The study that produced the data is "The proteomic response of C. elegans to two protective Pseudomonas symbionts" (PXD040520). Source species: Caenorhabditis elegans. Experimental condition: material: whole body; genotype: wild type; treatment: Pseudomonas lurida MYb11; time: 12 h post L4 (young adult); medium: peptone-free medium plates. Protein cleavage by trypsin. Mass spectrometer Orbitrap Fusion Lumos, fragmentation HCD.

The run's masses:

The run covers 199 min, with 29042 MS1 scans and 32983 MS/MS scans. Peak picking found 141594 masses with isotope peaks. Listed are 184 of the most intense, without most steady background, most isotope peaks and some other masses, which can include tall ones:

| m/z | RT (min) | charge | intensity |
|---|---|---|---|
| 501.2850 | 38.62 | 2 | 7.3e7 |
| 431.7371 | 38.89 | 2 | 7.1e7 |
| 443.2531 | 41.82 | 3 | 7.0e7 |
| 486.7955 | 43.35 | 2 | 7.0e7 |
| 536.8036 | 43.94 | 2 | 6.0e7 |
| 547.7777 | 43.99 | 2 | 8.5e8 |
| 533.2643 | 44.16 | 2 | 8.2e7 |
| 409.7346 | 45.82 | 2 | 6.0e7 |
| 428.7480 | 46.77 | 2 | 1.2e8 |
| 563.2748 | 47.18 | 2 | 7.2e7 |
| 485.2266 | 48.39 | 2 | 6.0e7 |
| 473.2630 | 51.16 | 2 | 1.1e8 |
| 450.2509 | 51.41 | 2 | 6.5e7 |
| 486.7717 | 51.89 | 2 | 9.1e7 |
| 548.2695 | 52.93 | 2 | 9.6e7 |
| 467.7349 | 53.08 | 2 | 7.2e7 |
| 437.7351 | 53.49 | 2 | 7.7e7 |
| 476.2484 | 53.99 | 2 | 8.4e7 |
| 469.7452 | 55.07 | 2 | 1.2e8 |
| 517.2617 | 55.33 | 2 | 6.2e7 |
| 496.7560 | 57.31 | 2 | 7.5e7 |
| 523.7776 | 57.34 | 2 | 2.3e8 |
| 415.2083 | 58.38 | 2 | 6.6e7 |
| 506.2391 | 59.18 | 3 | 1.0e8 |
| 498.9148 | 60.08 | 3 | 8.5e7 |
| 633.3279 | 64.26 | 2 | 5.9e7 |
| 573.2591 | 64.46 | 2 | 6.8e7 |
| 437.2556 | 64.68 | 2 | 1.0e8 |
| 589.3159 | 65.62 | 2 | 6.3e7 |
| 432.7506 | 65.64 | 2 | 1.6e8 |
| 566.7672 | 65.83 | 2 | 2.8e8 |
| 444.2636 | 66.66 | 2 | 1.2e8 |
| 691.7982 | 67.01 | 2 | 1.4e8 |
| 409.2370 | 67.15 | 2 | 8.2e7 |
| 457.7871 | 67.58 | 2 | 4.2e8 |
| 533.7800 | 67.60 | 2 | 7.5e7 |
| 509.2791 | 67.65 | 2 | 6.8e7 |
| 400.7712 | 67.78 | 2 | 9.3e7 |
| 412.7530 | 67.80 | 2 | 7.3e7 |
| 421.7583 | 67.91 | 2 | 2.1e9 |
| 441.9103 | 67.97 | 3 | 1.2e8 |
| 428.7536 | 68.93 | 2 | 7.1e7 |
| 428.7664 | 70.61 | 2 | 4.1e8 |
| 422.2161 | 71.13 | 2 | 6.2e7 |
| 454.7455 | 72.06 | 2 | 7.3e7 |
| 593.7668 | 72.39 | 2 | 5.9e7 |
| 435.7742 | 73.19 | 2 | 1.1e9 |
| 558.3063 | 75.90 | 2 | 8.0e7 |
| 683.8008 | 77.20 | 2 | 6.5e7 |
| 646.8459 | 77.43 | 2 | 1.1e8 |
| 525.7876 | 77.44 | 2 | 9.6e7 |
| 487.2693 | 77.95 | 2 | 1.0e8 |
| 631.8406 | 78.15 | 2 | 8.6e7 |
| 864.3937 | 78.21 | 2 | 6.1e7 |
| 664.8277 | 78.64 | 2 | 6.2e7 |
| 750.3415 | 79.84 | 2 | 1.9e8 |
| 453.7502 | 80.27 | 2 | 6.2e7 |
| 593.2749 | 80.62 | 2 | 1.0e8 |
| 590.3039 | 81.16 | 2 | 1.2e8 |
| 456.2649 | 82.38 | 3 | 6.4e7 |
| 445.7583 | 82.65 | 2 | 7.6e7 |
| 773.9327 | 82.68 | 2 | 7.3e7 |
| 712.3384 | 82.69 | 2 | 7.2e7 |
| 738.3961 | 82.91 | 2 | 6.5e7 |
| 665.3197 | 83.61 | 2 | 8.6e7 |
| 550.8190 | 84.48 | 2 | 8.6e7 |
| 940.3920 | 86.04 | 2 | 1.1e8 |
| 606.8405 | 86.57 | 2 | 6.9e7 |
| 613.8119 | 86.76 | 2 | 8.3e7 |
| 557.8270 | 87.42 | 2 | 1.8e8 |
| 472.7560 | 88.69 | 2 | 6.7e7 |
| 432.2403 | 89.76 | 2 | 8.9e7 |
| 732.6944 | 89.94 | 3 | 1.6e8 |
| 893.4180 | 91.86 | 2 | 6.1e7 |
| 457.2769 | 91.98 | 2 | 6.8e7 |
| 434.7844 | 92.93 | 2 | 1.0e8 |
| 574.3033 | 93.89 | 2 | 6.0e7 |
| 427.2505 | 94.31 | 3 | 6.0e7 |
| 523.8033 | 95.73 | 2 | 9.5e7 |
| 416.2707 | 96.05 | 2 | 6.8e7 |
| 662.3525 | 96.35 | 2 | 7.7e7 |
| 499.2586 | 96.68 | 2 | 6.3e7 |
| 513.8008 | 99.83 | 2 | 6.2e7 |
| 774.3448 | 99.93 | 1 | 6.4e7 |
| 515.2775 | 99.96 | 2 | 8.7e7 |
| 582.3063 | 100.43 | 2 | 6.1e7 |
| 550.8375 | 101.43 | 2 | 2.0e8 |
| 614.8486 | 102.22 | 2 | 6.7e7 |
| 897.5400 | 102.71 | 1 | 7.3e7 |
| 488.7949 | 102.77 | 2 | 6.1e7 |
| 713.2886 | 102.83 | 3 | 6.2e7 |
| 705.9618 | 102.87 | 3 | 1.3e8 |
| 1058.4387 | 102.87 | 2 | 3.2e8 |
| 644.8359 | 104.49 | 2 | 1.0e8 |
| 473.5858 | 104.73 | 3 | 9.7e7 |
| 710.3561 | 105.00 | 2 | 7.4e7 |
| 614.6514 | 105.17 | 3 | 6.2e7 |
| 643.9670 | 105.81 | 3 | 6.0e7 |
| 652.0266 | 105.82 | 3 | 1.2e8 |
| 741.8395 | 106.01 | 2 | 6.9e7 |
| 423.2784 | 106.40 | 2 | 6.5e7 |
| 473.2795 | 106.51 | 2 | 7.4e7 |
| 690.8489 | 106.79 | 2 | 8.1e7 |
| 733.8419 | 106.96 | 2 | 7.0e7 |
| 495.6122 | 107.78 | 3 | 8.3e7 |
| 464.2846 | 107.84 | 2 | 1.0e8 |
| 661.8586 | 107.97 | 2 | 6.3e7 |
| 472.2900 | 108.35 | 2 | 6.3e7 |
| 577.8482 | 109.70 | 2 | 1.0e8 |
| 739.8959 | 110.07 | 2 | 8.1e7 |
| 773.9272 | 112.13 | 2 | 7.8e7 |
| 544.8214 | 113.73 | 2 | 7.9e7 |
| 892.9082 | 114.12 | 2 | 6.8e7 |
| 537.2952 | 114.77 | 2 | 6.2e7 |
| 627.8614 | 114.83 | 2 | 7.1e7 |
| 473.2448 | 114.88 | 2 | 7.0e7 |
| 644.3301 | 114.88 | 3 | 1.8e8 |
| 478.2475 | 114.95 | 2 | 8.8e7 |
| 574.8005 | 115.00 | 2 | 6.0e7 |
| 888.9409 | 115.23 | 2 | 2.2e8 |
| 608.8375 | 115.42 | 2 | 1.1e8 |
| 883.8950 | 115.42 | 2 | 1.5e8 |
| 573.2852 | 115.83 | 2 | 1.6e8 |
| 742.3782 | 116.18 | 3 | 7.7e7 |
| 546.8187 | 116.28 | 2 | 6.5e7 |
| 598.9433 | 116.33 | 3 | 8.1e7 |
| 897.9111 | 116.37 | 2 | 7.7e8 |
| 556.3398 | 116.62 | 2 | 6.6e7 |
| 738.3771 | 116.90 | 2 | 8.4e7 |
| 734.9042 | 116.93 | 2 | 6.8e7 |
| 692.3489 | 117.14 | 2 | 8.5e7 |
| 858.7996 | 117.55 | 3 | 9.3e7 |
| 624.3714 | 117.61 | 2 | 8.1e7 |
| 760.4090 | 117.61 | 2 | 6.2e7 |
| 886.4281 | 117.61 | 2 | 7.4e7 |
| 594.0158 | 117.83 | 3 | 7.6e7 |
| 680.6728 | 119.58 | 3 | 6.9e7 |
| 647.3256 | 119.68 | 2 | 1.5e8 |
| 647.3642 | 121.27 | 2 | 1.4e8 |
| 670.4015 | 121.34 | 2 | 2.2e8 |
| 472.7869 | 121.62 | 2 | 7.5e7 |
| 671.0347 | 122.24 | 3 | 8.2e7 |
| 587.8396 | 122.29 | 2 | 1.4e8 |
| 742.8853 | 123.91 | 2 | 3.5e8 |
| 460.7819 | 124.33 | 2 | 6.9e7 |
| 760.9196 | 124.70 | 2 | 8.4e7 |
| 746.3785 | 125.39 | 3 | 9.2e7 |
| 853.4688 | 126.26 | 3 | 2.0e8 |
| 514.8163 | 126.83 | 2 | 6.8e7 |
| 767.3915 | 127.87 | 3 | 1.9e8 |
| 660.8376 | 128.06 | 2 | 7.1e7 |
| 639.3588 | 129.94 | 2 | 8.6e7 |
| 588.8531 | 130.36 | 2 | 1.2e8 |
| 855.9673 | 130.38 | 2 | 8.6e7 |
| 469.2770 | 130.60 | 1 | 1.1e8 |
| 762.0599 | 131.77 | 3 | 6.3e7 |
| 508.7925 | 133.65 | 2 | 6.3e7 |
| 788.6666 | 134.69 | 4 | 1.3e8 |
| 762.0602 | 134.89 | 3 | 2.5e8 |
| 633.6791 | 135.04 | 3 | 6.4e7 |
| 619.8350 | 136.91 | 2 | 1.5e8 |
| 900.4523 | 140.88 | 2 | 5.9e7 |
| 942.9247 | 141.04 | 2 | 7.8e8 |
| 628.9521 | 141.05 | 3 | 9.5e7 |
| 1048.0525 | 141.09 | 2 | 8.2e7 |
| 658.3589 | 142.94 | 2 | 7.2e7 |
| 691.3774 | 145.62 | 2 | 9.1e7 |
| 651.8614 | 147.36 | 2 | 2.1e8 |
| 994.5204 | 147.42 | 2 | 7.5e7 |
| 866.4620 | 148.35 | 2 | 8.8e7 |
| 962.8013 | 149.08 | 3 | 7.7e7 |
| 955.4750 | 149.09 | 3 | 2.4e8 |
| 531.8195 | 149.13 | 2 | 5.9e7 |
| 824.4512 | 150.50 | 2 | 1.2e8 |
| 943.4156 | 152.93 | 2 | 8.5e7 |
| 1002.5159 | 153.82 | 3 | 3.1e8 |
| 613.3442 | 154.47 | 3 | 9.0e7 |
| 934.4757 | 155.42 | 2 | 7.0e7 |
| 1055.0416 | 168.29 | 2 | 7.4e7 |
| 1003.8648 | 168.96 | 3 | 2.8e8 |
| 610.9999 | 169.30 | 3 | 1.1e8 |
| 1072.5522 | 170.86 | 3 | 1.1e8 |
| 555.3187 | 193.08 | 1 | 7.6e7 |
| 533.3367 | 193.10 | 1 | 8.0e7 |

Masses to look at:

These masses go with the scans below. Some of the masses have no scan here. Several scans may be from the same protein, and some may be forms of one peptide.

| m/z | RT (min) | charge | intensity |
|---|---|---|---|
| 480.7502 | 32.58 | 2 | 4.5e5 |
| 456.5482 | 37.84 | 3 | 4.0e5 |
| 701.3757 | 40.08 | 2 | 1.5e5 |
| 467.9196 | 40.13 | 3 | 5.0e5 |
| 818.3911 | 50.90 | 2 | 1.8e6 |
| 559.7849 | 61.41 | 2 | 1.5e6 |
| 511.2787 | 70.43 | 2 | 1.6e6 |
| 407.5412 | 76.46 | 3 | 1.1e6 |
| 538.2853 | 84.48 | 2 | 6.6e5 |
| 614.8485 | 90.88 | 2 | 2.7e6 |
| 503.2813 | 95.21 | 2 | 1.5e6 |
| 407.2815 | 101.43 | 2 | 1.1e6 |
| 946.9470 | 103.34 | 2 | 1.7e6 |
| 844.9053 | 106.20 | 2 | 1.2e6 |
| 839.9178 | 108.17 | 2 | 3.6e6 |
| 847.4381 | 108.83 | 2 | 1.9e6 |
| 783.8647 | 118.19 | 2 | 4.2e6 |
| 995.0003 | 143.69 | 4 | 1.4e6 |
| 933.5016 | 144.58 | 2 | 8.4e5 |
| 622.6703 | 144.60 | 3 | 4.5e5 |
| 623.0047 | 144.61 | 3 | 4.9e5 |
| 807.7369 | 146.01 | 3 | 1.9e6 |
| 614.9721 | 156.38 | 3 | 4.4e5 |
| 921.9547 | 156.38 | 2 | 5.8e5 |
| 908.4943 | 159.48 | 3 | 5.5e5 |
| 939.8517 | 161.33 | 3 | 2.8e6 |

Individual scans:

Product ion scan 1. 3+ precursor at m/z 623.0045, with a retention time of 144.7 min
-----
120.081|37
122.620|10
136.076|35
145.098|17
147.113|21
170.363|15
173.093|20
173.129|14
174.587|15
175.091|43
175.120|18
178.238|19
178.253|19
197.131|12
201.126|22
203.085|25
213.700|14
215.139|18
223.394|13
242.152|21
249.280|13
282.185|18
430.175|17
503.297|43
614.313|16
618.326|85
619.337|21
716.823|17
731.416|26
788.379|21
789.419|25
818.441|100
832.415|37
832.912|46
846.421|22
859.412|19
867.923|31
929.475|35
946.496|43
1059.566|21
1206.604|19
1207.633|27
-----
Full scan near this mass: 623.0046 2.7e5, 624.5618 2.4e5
Possible peptides: {"TATFSISVLQSLDTQVR isolated at M+1": "secure"}
Peak identities:
175.120 → y1
503.297 → y4
618.326 → y5
731.416 → y6
818.441 → y7
946.496 → y8
173.093 → b2
929.475 → y8-NH3
789.419 → b8-H2O
145.098 → a2
173.129 → internal SI-CO
201.126 → internal SI
242.152 → internal LQ
120.081 → imm. F

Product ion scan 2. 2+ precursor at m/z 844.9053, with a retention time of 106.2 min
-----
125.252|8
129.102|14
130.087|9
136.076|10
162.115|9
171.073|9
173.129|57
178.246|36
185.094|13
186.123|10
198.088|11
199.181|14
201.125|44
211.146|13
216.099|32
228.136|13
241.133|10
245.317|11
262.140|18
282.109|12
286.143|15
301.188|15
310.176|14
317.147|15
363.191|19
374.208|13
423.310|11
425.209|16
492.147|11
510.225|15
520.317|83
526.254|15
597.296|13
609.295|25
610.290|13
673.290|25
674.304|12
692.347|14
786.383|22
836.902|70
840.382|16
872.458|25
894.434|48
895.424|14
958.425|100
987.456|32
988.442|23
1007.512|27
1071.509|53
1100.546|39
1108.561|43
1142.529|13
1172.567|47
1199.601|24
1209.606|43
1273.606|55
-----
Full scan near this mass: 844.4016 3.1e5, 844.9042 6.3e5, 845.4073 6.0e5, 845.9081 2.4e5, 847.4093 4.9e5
Possible peptides: {"SLSQTTLGDIYM(+15.99)TDK": "secure"}
Peak identities:
262.140 → y2
363.191 → y3
510.225 → y4
673.290 → y5
786.383 → y6
958.425 → y8
1071.509 → y9
1172.567 → y10
1273.606 → y11
201.125 → b2
129.102 → y1-H2O
130.087 → y1-NH3
609.295 → y5-CH4SO
1007.512 → y9-CH4SO
1108.561 → y10-CH4SO
1209.606 → y11-CH4SO
173.129 → a2
286.143 → internal LGD
317.147 → internal SQT
136.076 → imm. Y

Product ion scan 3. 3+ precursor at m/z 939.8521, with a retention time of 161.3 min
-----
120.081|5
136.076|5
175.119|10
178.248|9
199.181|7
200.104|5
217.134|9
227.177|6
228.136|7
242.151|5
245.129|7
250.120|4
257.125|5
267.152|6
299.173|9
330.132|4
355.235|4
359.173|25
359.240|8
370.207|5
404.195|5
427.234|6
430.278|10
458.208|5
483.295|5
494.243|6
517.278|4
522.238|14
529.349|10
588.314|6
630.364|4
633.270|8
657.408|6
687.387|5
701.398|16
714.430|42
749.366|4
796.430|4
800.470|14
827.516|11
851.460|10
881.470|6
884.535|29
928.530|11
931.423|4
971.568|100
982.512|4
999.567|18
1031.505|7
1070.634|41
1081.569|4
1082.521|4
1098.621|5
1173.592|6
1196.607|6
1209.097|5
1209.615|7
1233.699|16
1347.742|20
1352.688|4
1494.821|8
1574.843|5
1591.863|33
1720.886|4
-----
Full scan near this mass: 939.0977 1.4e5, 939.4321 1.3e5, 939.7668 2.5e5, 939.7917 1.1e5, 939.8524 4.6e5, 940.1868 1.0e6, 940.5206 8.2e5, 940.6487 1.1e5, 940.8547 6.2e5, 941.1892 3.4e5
Possible peptides: {"ILQQFAVQAVQPFNYVSGLGQVAALR": "secure"}
Peak identities:
175.119 → y1
359.240 → y3
430.278 → y4
529.349 → y5
657.408 → y6
714.430 → y7
827.516 → y8
884.535 → y9
971.568 → y10
1070.634 → y11
1233.699 → y12
1347.742 → y13
1494.821 → y14
1591.863 → y15
796.430 → y15²⁺
227.177 → b2
355.235 → b3
483.295 → b4
630.364 → b5
701.398 → b6
800.470 → b7
928.530 → b8
999.567 → b9
1574.843 → y15-NH3
851.460 → y16-H2O²⁺
199.181 → a2
200.104 → internal QA
217.134 → internal PF-CO
228.136 → internal VQ
242.151 → internal LQ
245.129 → internal PF
257.125 → internal QQ
299.173 → internal AVQ
359.173 → internal PFN
370.207 → internal LQQ
404.195 → internal QQF
427.234 → internal QAVQ
517.278 → internal LQQF
522.238 → internal PFNY
120.081 → imm. F
136.076 → imm. Y

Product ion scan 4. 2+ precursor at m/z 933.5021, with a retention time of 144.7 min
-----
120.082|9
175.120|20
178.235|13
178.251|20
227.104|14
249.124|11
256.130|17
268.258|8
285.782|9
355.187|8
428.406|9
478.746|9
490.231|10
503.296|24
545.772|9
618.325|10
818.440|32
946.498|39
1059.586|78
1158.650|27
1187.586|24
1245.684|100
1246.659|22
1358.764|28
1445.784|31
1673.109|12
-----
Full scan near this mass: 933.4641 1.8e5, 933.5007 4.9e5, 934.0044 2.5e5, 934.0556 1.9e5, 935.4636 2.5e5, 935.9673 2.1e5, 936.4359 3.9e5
Possible peptides: {"TATFSISVLQSLDTQVR": "secure"}
Peak identities:
175.120 → y1
503.296 → y4
618.325 → y5
818.440 → y7
946.498 → y8
1059.586 → y9
1158.650 → y10
1245.684 → y11
1358.764 → y12
1445.784 → y13
256.130 → b3-H2O
490.231 → b5-H2O
249.124 → internal TF
120.082 → imm. F

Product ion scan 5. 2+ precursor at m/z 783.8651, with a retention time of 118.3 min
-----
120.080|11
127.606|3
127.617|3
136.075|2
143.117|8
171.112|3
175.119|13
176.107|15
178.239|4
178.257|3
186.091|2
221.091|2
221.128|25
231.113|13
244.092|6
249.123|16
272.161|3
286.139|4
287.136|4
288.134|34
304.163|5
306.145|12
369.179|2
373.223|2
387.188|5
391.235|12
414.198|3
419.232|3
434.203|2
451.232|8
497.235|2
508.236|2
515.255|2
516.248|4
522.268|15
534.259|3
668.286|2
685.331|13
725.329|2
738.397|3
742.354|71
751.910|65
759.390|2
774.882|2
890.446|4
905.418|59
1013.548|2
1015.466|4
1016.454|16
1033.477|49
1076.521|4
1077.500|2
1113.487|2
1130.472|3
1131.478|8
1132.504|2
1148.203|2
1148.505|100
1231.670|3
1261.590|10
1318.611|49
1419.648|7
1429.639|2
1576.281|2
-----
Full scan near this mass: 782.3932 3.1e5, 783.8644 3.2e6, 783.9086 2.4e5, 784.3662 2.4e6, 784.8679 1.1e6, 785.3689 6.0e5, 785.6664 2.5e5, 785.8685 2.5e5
Possible peptides: {"FTGIDQYGYAFER": "secure"}
Peak identities:
175.119 → y1
304.163 → y2
451.232 → y3
522.268 → y4
685.331 → y5
742.354 → y6
905.418 → y7
1033.477 → y8
1148.505 → y9
1261.590 → y10
1318.611 → y11
1419.648 → y12
249.123 → b2
306.145 → b3
419.232 → b4
534.259 → b5
287.136 → y2-NH3
434.203 → y3-NH3
725.329 → y6-NH3
1015.466 → y8-H2O
1016.454 → y8-NH3
508.236 → y8-H2O²⁺
1131.478 → y9-NH3
231.113 → b2-H2O
288.134 → b3-H2O
516.248 → b5-H2O
221.128 → a2
391.235 → a4
143.117 → internal GI-CO
171.112 → internal GI
221.091 → internal YG
244.092 → internal DQ
272.161 → internal TGI
286.139 → internal GID
387.188 → internal TGID
414.198 → internal GIDQ
120.080 → imm. F
136.075 → imm. Y

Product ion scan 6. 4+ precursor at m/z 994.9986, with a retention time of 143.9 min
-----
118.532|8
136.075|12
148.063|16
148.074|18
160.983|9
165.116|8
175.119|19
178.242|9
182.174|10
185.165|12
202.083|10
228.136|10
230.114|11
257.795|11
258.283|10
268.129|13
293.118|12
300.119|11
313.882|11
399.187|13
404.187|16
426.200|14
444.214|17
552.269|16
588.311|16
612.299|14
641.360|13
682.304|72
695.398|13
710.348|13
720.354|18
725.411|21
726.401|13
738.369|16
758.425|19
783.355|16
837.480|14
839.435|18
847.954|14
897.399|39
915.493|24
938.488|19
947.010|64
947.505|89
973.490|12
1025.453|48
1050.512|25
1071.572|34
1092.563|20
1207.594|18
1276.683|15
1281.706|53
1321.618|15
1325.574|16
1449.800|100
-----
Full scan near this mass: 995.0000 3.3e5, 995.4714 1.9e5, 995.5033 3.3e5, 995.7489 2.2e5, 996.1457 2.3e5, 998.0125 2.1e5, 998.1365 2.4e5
Possible peptides: {"IVDSGTTQLYEISNPVVGEHLVTVVSNVQNTPC(+57.02)SYR isolated at M+1": "probable"}
Peak identities:
175.119 → y1
682.304 → y5
783.355 → y6
897.399 → y7
1025.453 → y8
1325.574 → y11
915.493 → b9
1207.594 → b11
1276.683 → b24²⁺
185.165 → a2
444.214 → internal EISN
136.075 → imm. Y

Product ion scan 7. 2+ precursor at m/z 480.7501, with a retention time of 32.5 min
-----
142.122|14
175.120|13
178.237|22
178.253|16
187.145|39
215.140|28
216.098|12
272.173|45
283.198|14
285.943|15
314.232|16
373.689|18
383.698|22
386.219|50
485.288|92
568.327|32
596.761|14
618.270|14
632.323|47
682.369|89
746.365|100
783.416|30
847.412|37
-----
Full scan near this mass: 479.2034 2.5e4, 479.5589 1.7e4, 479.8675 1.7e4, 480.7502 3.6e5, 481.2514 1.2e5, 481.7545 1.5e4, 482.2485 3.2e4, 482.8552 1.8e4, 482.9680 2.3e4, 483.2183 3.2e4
Possible peptides: {"LTNM(+15.99)VNPR": "secure"}
Peak identities:
175.120 → y1
272.173 → y2
386.219 → y3
485.288 → y4
632.323 → y5
746.365 → y6
373.689 → y6²⁺
847.412 → y7
215.140 → b2
568.327 → y5-CH4SO
682.369 → y6-CH4SO
783.416 → y7-CH4SO
187.145 → a2
216.098 → internal TN

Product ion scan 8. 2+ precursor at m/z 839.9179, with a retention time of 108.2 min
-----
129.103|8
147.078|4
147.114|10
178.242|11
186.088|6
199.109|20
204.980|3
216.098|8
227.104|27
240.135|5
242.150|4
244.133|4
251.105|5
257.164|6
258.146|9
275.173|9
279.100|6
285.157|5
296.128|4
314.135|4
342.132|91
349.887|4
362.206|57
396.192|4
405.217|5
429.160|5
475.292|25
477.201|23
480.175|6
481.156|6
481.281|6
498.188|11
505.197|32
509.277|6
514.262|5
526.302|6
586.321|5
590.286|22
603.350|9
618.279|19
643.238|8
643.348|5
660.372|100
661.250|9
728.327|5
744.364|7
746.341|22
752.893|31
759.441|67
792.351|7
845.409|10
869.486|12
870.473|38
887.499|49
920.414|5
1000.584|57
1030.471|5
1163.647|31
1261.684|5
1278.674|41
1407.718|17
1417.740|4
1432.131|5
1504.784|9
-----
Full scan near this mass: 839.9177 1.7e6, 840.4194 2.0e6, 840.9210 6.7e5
Possible peptides: {"SSPEDYLQVGQISQK": "secure"}
Peak identities:
147.114 → y1
275.173 → y2
362.206 → y3
475.292 → y4
603.350 → y5
660.372 → y6
759.441 → y7
887.499 → y8
1000.584 → y9
1163.647 → y10
1278.674 → y11
1407.718 → y12
1504.784 → y13
752.893 → y13²⁺
792.351 → b7
920.414 → b8
129.103 → y1-H2O
257.164 → y2-H2O
258.146 → y2-NH3
586.321 → y5-NH3
643.348 → y6-NH3
869.486 → y8-H2O
870.473 → y8-NH3
498.188 → b5-H2O
661.250 → b6-H2O
147.078 → a2
244.133 → a3
186.088 → internal GQ
199.109 → internal PE-CO
216.098 → internal SQ
227.104 → internal PE
242.150 → internal LQ
251.105 → internal DY-CO
279.100 → internal DY
285.157 → internal QVG
296.128 → internal SPE-H2O
314.135 → internal SPE
342.132 → internal PED
405.217 → internal YLQ
505.197 → internal PEDY
618.279 → internal PEDYL
746.341 → internal PEDYLQ

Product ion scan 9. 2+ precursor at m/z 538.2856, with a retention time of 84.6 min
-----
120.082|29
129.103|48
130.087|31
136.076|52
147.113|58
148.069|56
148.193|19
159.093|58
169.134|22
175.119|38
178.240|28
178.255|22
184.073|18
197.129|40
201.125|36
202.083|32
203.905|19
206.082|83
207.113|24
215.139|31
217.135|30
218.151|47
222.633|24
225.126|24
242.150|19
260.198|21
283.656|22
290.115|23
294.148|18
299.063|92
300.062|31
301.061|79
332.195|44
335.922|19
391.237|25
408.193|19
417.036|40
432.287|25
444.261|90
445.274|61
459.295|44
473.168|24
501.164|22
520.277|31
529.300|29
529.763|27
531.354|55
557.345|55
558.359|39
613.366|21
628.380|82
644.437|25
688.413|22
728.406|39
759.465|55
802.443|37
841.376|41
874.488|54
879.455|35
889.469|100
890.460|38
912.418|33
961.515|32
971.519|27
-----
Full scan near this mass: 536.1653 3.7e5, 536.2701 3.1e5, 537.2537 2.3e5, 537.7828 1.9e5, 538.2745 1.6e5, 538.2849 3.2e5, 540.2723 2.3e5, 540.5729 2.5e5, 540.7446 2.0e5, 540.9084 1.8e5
Possible peptides: {"NSDDIVTALK": "secure"}
Peak identities:
147.113 → y1
260.198 → y2
432.287 → y4
531.354 → y5
644.437 → y6
759.465 → y7
874.488 → y8
961.515 → y9
202.083 → b2
129.103 → y1-H2O
130.087 → y1-NH3
184.073 → b2-H2O

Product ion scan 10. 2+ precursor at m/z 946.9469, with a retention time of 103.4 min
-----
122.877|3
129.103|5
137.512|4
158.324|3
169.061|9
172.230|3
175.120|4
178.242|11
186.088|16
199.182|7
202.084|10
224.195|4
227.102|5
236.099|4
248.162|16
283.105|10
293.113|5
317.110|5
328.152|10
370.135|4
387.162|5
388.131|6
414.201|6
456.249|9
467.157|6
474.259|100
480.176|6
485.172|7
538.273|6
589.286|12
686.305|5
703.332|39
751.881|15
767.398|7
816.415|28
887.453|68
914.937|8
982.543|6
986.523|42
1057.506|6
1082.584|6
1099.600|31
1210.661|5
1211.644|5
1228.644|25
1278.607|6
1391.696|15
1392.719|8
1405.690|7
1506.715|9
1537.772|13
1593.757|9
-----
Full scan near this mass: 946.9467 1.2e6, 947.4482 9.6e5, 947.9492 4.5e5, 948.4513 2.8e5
Possible peptides: {"GQNSDYELVAINDPETK": "secure"}
Peak identities:
248.162 → y2
474.259 → y4
589.286 → y5
703.332 → y6
816.415 → y7
887.453 → y8
986.523 → y9
1099.600 → y10
1228.644 → y11
1391.696 → y12
1506.715 → y13
1593.757 → y14
186.088 → b2
387.162 → b4
129.103 → y1-H2O
456.249 → y4-H2O
686.305 → y6-NH3
1082.584 → y10-NH3
169.061 → b2-NH3
283.105 → b3-NH3
370.135 → b4-NH3
485.172 → b5-NH3
202.084 → internal NS
227.102 → internal PE
293.113 → internal YE
317.110 → internal NSD
328.152 → internal PET
414.201 → internal AIND
480.176 → internal NSDY

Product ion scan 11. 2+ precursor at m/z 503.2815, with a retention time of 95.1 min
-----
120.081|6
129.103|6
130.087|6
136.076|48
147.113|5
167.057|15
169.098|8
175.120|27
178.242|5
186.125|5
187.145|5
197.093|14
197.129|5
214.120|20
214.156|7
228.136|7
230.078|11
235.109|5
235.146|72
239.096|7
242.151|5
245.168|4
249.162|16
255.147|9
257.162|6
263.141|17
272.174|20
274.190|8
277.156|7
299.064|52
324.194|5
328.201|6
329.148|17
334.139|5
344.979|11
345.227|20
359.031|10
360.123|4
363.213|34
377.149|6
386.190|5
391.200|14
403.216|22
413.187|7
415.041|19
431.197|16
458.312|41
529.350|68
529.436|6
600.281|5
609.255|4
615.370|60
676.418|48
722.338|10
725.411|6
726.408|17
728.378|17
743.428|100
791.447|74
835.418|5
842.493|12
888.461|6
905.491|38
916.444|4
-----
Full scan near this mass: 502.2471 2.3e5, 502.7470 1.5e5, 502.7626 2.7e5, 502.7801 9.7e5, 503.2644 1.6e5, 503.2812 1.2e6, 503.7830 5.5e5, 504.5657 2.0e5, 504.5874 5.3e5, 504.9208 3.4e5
Possible peptides: {"YVQIVMPR": "probable"}
Peak identities:
175.120 → y1
272.174 → y2
403.216 → y3
615.370 → y5
743.428 → y6
842.493 → y7
263.141 → b2
391.200 → b3
255.147 → y2-NH3
386.190 → y3-NH3
726.408 → y6-NH3
235.146 → a2
136.076 → imm. Y
Further peaks fit a co-eluting peptide: VNDFALAVR, charge 2, m/z 502.78; its peaks: b2 214.120, y2 274.190, b3 329.148, y3 345.227, y4 458.312, y5 529.350, y6 676.418, y7 791.447, y8 905.491

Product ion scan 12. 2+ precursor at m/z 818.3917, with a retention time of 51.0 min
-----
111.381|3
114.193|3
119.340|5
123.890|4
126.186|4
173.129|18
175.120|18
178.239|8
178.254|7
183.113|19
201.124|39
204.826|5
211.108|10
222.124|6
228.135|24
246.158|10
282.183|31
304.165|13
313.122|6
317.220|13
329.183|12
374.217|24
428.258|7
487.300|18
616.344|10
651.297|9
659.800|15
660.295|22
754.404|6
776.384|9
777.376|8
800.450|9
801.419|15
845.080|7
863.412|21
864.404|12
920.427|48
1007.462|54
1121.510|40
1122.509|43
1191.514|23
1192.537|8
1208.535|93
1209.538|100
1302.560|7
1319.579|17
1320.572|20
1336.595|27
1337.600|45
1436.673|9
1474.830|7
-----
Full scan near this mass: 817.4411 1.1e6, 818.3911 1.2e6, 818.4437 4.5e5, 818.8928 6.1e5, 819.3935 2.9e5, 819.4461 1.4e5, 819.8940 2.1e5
Possible peptides: {"VTVQSNSGSC(+57.02)EIQAR": "secure"}
Peak identities:
175.120 → y1
246.158 → y2
374.217 → y3
487.300 → y4
616.344 → y5
776.384 → y6
863.412 → y7
920.427 → y8
1007.462 → y9
1121.510 → y10
1208.535 → y11
1336.595 → y12
201.124 → b2
428.258 → b4
1191.514 → y11-NH3
1319.579 → y12-NH3
659.800 → y12-H2O²⁺
660.295 → y12-NH3²⁺
183.113 → b2-H2O
282.183 → b3-H2O
173.129 → a2
228.135 → internal VQ
329.183 → internal TVQ
1122.509 → y10 iso1
1209.538 → y11 iso1
1320.572 → y12-NH3 iso1

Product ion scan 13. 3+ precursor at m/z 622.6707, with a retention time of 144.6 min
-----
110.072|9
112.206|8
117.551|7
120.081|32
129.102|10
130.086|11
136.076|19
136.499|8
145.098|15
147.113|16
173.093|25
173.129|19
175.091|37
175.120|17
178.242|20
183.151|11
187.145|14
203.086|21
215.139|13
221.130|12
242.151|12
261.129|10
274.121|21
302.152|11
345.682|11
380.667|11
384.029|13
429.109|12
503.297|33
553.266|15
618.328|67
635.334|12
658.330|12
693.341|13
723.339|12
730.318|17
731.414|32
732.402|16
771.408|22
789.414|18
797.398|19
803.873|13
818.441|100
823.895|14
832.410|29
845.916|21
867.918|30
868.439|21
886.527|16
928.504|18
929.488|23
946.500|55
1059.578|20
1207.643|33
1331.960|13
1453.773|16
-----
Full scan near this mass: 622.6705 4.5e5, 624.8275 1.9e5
Same neutral mass as scan 4, at another charge and at about the same time. Recurring here: that scan's y1, y4, y5, y7, y8 and y9.
Possible peptides: {"TATFSISVLQSLDTQVR": "secure"}
Peak identities:
175.120 → y1
503.297 → y4
618.328 → y5
731.414 → y6
818.441 → y7
946.500 → y8
1059.578 → y9
173.093 → b2
789.414 → b8-H2O
145.098 → a2
120.081 → imm. F

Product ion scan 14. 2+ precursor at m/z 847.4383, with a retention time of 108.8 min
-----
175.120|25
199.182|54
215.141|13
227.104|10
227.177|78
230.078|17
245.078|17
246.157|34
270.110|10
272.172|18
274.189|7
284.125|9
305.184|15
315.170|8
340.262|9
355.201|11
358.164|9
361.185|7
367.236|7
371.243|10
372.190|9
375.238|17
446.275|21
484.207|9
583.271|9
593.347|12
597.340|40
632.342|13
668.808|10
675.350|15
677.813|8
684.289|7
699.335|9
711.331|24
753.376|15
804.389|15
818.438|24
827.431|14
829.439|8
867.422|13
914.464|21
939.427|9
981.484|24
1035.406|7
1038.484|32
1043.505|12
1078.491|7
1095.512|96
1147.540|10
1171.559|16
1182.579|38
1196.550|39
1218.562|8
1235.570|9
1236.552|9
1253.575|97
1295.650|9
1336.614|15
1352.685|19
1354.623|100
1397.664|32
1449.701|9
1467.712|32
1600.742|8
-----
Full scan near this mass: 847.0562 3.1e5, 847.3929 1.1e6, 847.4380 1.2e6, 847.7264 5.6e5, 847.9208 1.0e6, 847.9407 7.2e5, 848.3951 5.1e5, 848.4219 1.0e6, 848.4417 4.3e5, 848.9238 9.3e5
Possible peptides: {"ILLTGTGGNNC(+57.02)FATVR": "secure"}
Peak identities:
175.120 → y1
274.189 → y2
375.238 → y3
446.275 → y4
593.347 → y5
753.376 → y6
867.422 → y7
1038.484 → y9
1095.512 → y10
1196.550 → y11
1253.575 → y12
1354.623 → y13
677.813 → y13²⁺
1467.712 → y14
227.177 → b2
340.262 → b3
1078.491 → y10-NH3
1235.570 → y12-H2O
1236.552 → y12-NH3
1336.614 → y13-H2O
668.808 → y13-H2O²⁺
1449.701 → y14-H2O
199.182 → a2
215.141 → internal LT

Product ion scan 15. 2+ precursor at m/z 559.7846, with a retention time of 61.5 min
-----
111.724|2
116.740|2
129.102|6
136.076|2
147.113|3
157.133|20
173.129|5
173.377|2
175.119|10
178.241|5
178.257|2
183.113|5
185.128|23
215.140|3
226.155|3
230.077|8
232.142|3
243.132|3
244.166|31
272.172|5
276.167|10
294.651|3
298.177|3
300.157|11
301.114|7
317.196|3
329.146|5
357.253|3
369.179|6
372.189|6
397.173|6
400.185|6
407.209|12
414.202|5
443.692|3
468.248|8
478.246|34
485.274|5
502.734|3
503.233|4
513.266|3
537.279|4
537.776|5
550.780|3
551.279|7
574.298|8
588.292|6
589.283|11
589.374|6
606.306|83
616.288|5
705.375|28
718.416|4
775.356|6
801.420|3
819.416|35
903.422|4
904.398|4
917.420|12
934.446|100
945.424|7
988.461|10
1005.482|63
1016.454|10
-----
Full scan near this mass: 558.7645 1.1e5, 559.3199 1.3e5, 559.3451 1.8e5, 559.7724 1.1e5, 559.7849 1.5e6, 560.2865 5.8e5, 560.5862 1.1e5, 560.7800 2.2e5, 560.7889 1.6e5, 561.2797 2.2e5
Possible peptides: {"IADNVQAMTR": "secure"}
Peak identities:
175.119 → y1
276.167 → y2
407.209 → y3
478.246 → y4
606.306 → y5
705.375 → y6
819.416 → y7
934.446 → y8
1005.482 → y9
185.128 → b2
300.157 → b3
414.202 → b4
513.266 → b5
588.292 → y5-H2O
589.283 → y5-NH3
294.651 → y5-H2O²⁺
917.420 → y8-NH3
988.461 → y9-NH3
397.173 → b4-NH3
157.133 → a2
485.274 → a5
550.780 → p-H2O²⁺
551.279 → p-NH3²⁺
230.077 → internal DN
301.114 → internal ADN
329.146 → internal DNV
400.185 → internal ADNV

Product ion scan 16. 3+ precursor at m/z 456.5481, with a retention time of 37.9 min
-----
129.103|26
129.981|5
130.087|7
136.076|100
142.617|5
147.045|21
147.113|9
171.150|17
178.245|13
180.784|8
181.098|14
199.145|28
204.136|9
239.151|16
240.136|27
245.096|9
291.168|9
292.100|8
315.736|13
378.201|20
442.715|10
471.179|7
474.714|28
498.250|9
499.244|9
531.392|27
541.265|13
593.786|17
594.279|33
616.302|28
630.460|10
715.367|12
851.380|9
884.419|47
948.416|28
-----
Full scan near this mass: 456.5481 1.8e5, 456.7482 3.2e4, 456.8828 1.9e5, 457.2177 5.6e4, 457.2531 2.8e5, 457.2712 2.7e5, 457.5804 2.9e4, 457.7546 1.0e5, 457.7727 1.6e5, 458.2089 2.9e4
Possible peptides: {"YQKPM(+15.99)YYSSGK": "secure"}
Peak identities:
147.113 → y1
204.136 → y2
291.168 → y3
378.201 → y4
541.265 → y5
948.416 → y8
474.714 → y8²⁺
129.103 → y1-H2O
130.087 → y1-NH3
884.419 → y8-CH4SO
442.715 → y8-CH4SO²⁺
593.786 → y10-H2O²⁺
594.279 → y10-NH3²⁺
245.096 → internal PM(+15.99)
136.076 → imm. Y

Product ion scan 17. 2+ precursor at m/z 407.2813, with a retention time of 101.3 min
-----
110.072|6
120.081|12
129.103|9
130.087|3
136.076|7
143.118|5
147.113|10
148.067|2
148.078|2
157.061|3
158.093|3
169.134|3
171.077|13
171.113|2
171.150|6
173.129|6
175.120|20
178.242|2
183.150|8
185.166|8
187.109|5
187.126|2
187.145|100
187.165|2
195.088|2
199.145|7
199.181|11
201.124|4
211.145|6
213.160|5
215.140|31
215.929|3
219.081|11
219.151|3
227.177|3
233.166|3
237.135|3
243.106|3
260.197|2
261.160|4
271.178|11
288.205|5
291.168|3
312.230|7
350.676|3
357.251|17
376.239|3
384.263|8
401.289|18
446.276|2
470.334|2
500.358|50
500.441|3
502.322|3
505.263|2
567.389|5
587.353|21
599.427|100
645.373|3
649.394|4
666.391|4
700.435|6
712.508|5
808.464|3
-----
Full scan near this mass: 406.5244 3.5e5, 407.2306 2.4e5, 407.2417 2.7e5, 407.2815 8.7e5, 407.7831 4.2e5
Possible peptides: {"TLVVIIR": "secure"}
Peak identities:
175.120 → y1
288.205 → y2
401.289 → y3
500.358 → y4
599.427 → y5
712.508 → y6
215.140 → b2
158.093 → y1-NH3
271.178 → y2-NH3
384.263 → y3-NH3
187.145 → a2
171.150 → internal VV-CO
185.166 → internal LV-CO
199.145 → internal VV
199.181 → internal II-CO
213.160 → internal LV
227.177 → internal II
312.230 → internal LVV

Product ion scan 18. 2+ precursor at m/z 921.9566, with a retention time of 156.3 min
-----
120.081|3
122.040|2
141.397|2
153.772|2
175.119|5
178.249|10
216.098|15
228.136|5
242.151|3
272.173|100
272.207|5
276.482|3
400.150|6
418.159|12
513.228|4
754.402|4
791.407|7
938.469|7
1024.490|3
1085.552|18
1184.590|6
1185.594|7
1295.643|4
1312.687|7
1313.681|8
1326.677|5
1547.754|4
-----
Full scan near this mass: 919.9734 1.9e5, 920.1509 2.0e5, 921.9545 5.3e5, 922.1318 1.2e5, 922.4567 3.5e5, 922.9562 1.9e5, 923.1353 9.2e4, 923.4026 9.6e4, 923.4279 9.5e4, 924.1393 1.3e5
Possible peptides: {"SQSDIQVFFGFVTDPR": "secure"}
Peak identities:
175.119 → y1
272.173 → y2
791.407 → y7
938.469 → y8
1085.552 → y9
1312.687 → y11
216.098 → b2
418.159 → b4
1295.643 → y11-NH3
400.150 → b4-H2O
513.228 → b5-H2O
228.136 → internal QV
242.151 → internal IQ
120.081 → imm. F
1313.681 → y11 iso1

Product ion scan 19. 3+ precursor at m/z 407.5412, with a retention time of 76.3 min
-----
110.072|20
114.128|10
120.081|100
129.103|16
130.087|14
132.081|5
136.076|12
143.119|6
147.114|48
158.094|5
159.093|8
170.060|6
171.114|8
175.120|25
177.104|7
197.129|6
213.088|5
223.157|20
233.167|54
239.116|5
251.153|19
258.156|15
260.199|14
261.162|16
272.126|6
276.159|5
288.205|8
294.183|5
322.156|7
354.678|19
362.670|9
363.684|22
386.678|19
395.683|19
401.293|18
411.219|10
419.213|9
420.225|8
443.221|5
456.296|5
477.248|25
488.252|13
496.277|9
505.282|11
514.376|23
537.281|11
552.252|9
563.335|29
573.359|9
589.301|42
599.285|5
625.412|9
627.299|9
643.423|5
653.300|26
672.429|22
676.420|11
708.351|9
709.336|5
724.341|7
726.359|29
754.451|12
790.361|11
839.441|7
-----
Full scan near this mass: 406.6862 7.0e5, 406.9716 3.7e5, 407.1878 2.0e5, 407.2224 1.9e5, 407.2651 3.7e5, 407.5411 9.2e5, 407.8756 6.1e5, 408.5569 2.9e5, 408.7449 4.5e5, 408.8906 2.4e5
Possible peptides: {"FGLLHTTEM(+15.99)R": "secure"}
Peak identities:
175.120 → y1
322.156 → y2
552.252 → y4
653.300 → y5
790.361 → y6
395.683 → y6²⁺
537.281 → y9²⁺
158.094 → y1-NH3
488.252 → y4-CH4SO
589.301 → y5-CH4SO
726.359 → y6-CH4SO
363.684 → y6-CH4SO²⁺
386.678 → y6-H2O²⁺
443.221 → y7-H2O²⁺
505.282 → y9-CH4SO²⁺
177.104 → a2
110.072 → imm. H
120.081 → imm. F

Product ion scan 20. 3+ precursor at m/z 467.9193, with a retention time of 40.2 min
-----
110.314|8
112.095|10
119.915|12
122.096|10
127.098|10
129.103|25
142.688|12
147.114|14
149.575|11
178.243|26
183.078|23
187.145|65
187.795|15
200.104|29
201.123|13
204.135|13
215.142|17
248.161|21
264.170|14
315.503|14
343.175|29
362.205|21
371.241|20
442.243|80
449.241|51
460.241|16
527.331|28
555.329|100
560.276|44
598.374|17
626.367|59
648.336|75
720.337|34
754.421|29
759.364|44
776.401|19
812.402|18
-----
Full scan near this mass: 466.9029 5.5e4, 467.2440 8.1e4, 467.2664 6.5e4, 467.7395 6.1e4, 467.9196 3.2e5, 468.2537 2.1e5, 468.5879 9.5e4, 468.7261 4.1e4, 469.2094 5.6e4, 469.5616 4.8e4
Possible peptides: {"ARDVIAQAQSGTGK": "secure"}
Peak identities:
147.114 → y1
204.135 → y2
362.205 → y4
449.241 → y5
648.336 → y7
776.401 → y8
343.175 → b3
442.243 → b4
555.329 → b5
626.367 → b6
754.421 → b7
129.103 → y1-H2O
560.276 → y6-NH3
759.364 → y8-NH3
527.331 → a5
598.374 → a6
200.104 → internal AQ

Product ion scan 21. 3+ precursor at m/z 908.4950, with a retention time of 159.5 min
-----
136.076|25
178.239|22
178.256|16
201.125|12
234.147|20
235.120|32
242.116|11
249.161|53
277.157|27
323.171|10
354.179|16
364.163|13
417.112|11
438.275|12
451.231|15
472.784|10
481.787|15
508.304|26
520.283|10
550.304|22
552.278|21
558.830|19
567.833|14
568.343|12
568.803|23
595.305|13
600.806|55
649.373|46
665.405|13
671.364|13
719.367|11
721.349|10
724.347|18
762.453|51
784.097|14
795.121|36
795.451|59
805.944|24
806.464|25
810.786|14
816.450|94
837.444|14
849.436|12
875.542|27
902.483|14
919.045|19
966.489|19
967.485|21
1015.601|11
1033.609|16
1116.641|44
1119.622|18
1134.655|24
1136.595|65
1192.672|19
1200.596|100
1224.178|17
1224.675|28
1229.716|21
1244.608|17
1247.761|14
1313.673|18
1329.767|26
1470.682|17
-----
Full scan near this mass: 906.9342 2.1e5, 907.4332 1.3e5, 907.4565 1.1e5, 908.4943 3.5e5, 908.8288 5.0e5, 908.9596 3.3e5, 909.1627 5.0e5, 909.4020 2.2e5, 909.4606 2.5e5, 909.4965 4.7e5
Possible peptides: {"YLPPGAQVVLLSATLPHEILEM(+15.99)TSK": "probable"}
Peak identities:
234.147 → y2
837.444 → y7
966.489 → y8
552.278 → y9²⁺
1200.596 → y10
600.806 → y10²⁺
1313.673 → y11
784.097 → y22³⁺
1224.178 → y23²⁺
816.450 → y23³⁺
277.157 → b2
568.803 → y10-CH4SO²⁺
1134.655 → b11-NH3
249.161 → a2
323.171 → internal PPGA
354.179 → internal PGAQ
364.163 → internal PHE
451.231 → internal PPGAQ
550.304 → internal PPGAQV
136.076 → imm. Y
967.485 → y8 iso1
1224.675 → y23²⁺ iso1

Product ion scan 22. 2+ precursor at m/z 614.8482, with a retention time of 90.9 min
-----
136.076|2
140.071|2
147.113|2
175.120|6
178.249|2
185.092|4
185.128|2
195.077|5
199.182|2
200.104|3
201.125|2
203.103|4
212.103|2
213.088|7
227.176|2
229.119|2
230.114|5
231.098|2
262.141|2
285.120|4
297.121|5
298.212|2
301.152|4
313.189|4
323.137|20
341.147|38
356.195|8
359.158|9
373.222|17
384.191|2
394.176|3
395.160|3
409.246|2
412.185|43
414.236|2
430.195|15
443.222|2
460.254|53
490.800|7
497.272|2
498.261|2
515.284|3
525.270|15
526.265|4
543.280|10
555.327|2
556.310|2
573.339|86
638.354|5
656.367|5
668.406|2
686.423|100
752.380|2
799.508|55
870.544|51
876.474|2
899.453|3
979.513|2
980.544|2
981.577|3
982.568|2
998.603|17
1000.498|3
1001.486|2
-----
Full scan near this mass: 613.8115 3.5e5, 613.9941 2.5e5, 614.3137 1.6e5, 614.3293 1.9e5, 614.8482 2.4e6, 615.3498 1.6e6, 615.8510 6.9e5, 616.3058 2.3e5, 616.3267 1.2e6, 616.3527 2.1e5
Possible peptides: {"ETQALILSPTR": "secure"}
Peak identities:
175.120 → y1
373.222 → y3
460.254 → y4
573.339 → y5
686.423 → y6
799.508 → y7
870.544 → y8
998.603 → y9
231.098 → b2
359.158 → b3
430.195 → b4
543.280 → b5
656.367 → b6
356.195 → y3-NH3
555.327 → y5-H2O
556.310 → y5-NH3
668.406 → y6-H2O
981.577 → y9-NH3
490.800 → y9-H2O²⁺
213.088 → b2-H2O
341.147 → b3-H2O
412.185 → b4-H2O
525.270 → b5-H2O
638.354 → b6-H2O
203.103 → a2
515.284 → a5
185.092 → internal SP
185.128 → internal AL
199.182 → internal LI-CO
200.104 → internal QA
201.125 → internal LS
212.103 → internal TQ-H2O
227.176 → internal LI
230.114 → internal TQ
298.212 → internal ALI
301.152 → internal TQA
313.189 → internal QAL
414.236 → internal TQAL

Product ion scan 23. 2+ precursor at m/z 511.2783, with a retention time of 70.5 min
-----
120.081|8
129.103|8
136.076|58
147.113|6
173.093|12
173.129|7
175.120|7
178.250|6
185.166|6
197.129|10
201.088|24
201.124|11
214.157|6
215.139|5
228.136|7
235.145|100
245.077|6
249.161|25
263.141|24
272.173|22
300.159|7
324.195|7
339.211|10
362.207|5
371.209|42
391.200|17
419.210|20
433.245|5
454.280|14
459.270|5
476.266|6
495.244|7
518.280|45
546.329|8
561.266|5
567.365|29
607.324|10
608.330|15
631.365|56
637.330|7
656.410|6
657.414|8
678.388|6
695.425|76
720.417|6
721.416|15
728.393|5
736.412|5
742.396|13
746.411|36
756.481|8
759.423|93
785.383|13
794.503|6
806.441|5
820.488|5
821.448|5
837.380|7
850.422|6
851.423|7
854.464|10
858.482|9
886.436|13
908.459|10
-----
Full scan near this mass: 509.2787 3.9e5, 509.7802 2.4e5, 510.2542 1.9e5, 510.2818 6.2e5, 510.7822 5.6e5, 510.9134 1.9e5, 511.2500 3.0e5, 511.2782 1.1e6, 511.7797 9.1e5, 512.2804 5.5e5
Relative to scan 11, the neutral mass is about 15.99 Da heavier. Shared peaks include that scan's b2, b3, y1 and y2. Shifted by that mass: that scan's y3 to 419.210, y5 to 631.365, y6 to 759.423.
Possible peptides: {"YVQIVM(+15.99)PR": "secure"}
Peak identities:
175.120 → y1
272.173 → y2
419.210 → y3
518.280 → y4
631.365 → y5
759.423 → y6
263.141 → b2
391.200 → b3
454.280 → y4-CH4SO
567.365 → y5-CH4SO
695.425 → y6-CH4SO
742.396 → y6-NH3
235.145 → a2
228.136 → internal VQ
136.076 → imm. Y
Further peaks fit a co-eluting peptide: YIAELAGTGK, charge 2, m/z 511.78; its peaks: y1 147.113, y4 362.207, y5 433.245, y6 546.329, y8 746.411

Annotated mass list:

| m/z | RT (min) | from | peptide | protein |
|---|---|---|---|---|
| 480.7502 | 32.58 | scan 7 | LTNM(+15.99)VNPR | hrg-11.3 |
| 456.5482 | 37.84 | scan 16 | YQKPM(+15.99)YYSSGK | hrg-11.3 |
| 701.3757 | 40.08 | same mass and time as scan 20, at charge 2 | ARDVIAQAQSGTGK | eif-4a3 |
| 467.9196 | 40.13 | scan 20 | ARDVIAQAQSGTGK | eif-4a3 |
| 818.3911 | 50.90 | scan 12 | VTVQSNSGSC(+57.02)EIQAR | hrg-11.3 |
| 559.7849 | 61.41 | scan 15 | IADNVQAMTR | hrg-11.3 |
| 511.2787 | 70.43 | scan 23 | YVQIVM(+15.99)PR | hrg-11.3 |
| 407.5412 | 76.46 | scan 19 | FGLLHTTEM(+15.99)R | hrg-11.3 |
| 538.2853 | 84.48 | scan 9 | NSDDIVTALK | hrg-11.3 |
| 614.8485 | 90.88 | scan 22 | ETQALILSPTR | eif-4a3 |
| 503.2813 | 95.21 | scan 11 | YVQIVMPR | hrg-11.3 |
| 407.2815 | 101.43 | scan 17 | TLVVIIR | hrg-11.3 |
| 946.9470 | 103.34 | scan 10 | GQNSDYELVAINDPETK | hrg-11.3 |
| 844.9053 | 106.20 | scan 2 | SLSQTTLGDIYM(+15.99)TDK | hrg-11.3 |
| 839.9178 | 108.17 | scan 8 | SSPEDYLQVGQISQK | hrg-11.3 |
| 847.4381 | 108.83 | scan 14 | ILLTGTGGNNC(+57.02)FATVR | hrg-11.3 |
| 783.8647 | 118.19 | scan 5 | FTGIDQYGYAFER | hrg-11.3 |
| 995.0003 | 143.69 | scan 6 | IVDSGTTQLYEISNPVVGEHLVTVVSNVQNTPC(+57.02)SYR isolated at M+1 | hrg-11.3 |
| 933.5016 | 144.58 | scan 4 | TATFSISVLQSLDTQVR | eif-4a3 |
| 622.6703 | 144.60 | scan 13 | TATFSISVLQSLDTQVR | eif-4a3 |
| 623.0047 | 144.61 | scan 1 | TATFSISVLQSLDTQVR isolated at M+1 | eif-4a3 |
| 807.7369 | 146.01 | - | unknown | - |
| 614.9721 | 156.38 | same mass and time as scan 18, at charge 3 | SQSDIQVFFGFVTDPR | hrg-11.3 |
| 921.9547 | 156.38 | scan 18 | SQSDIQVFFGFVTDPR | hrg-11.3 |
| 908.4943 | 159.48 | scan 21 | YLPPGAQVVLLSATLPHEILEM(+15.99)TSK | eif-4a3 |
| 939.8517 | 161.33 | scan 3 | ILQQFAVQAVQPFNYVSGLGQVAALR | hrg-11.3 |

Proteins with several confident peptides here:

- Scans 1, 4, 13, 20, 21 and 22: 4 peptides of RNA helicase (eif-4a3, Q9BL61). These scans cover residues 63-104 and 195-219 of its 399 residues.
- Scans 2, 3, 5, 6, 7, 8, 9, 10, 11, 12, 14, 15, 16, 17, 18, 19 and 23: 16 peptides of C-type LECtin (hrg-11.3, G5ECR0). These scans cover residues 384-390, 621-656, 723-733, 882-891, 1021-1035, 1099-1115, 1272-1302, 1388-1400, 1547-1556, 1603-1617, 1762-1777, 1830-1847, 1932-1957 and 2064-2071 of its 2103 residues.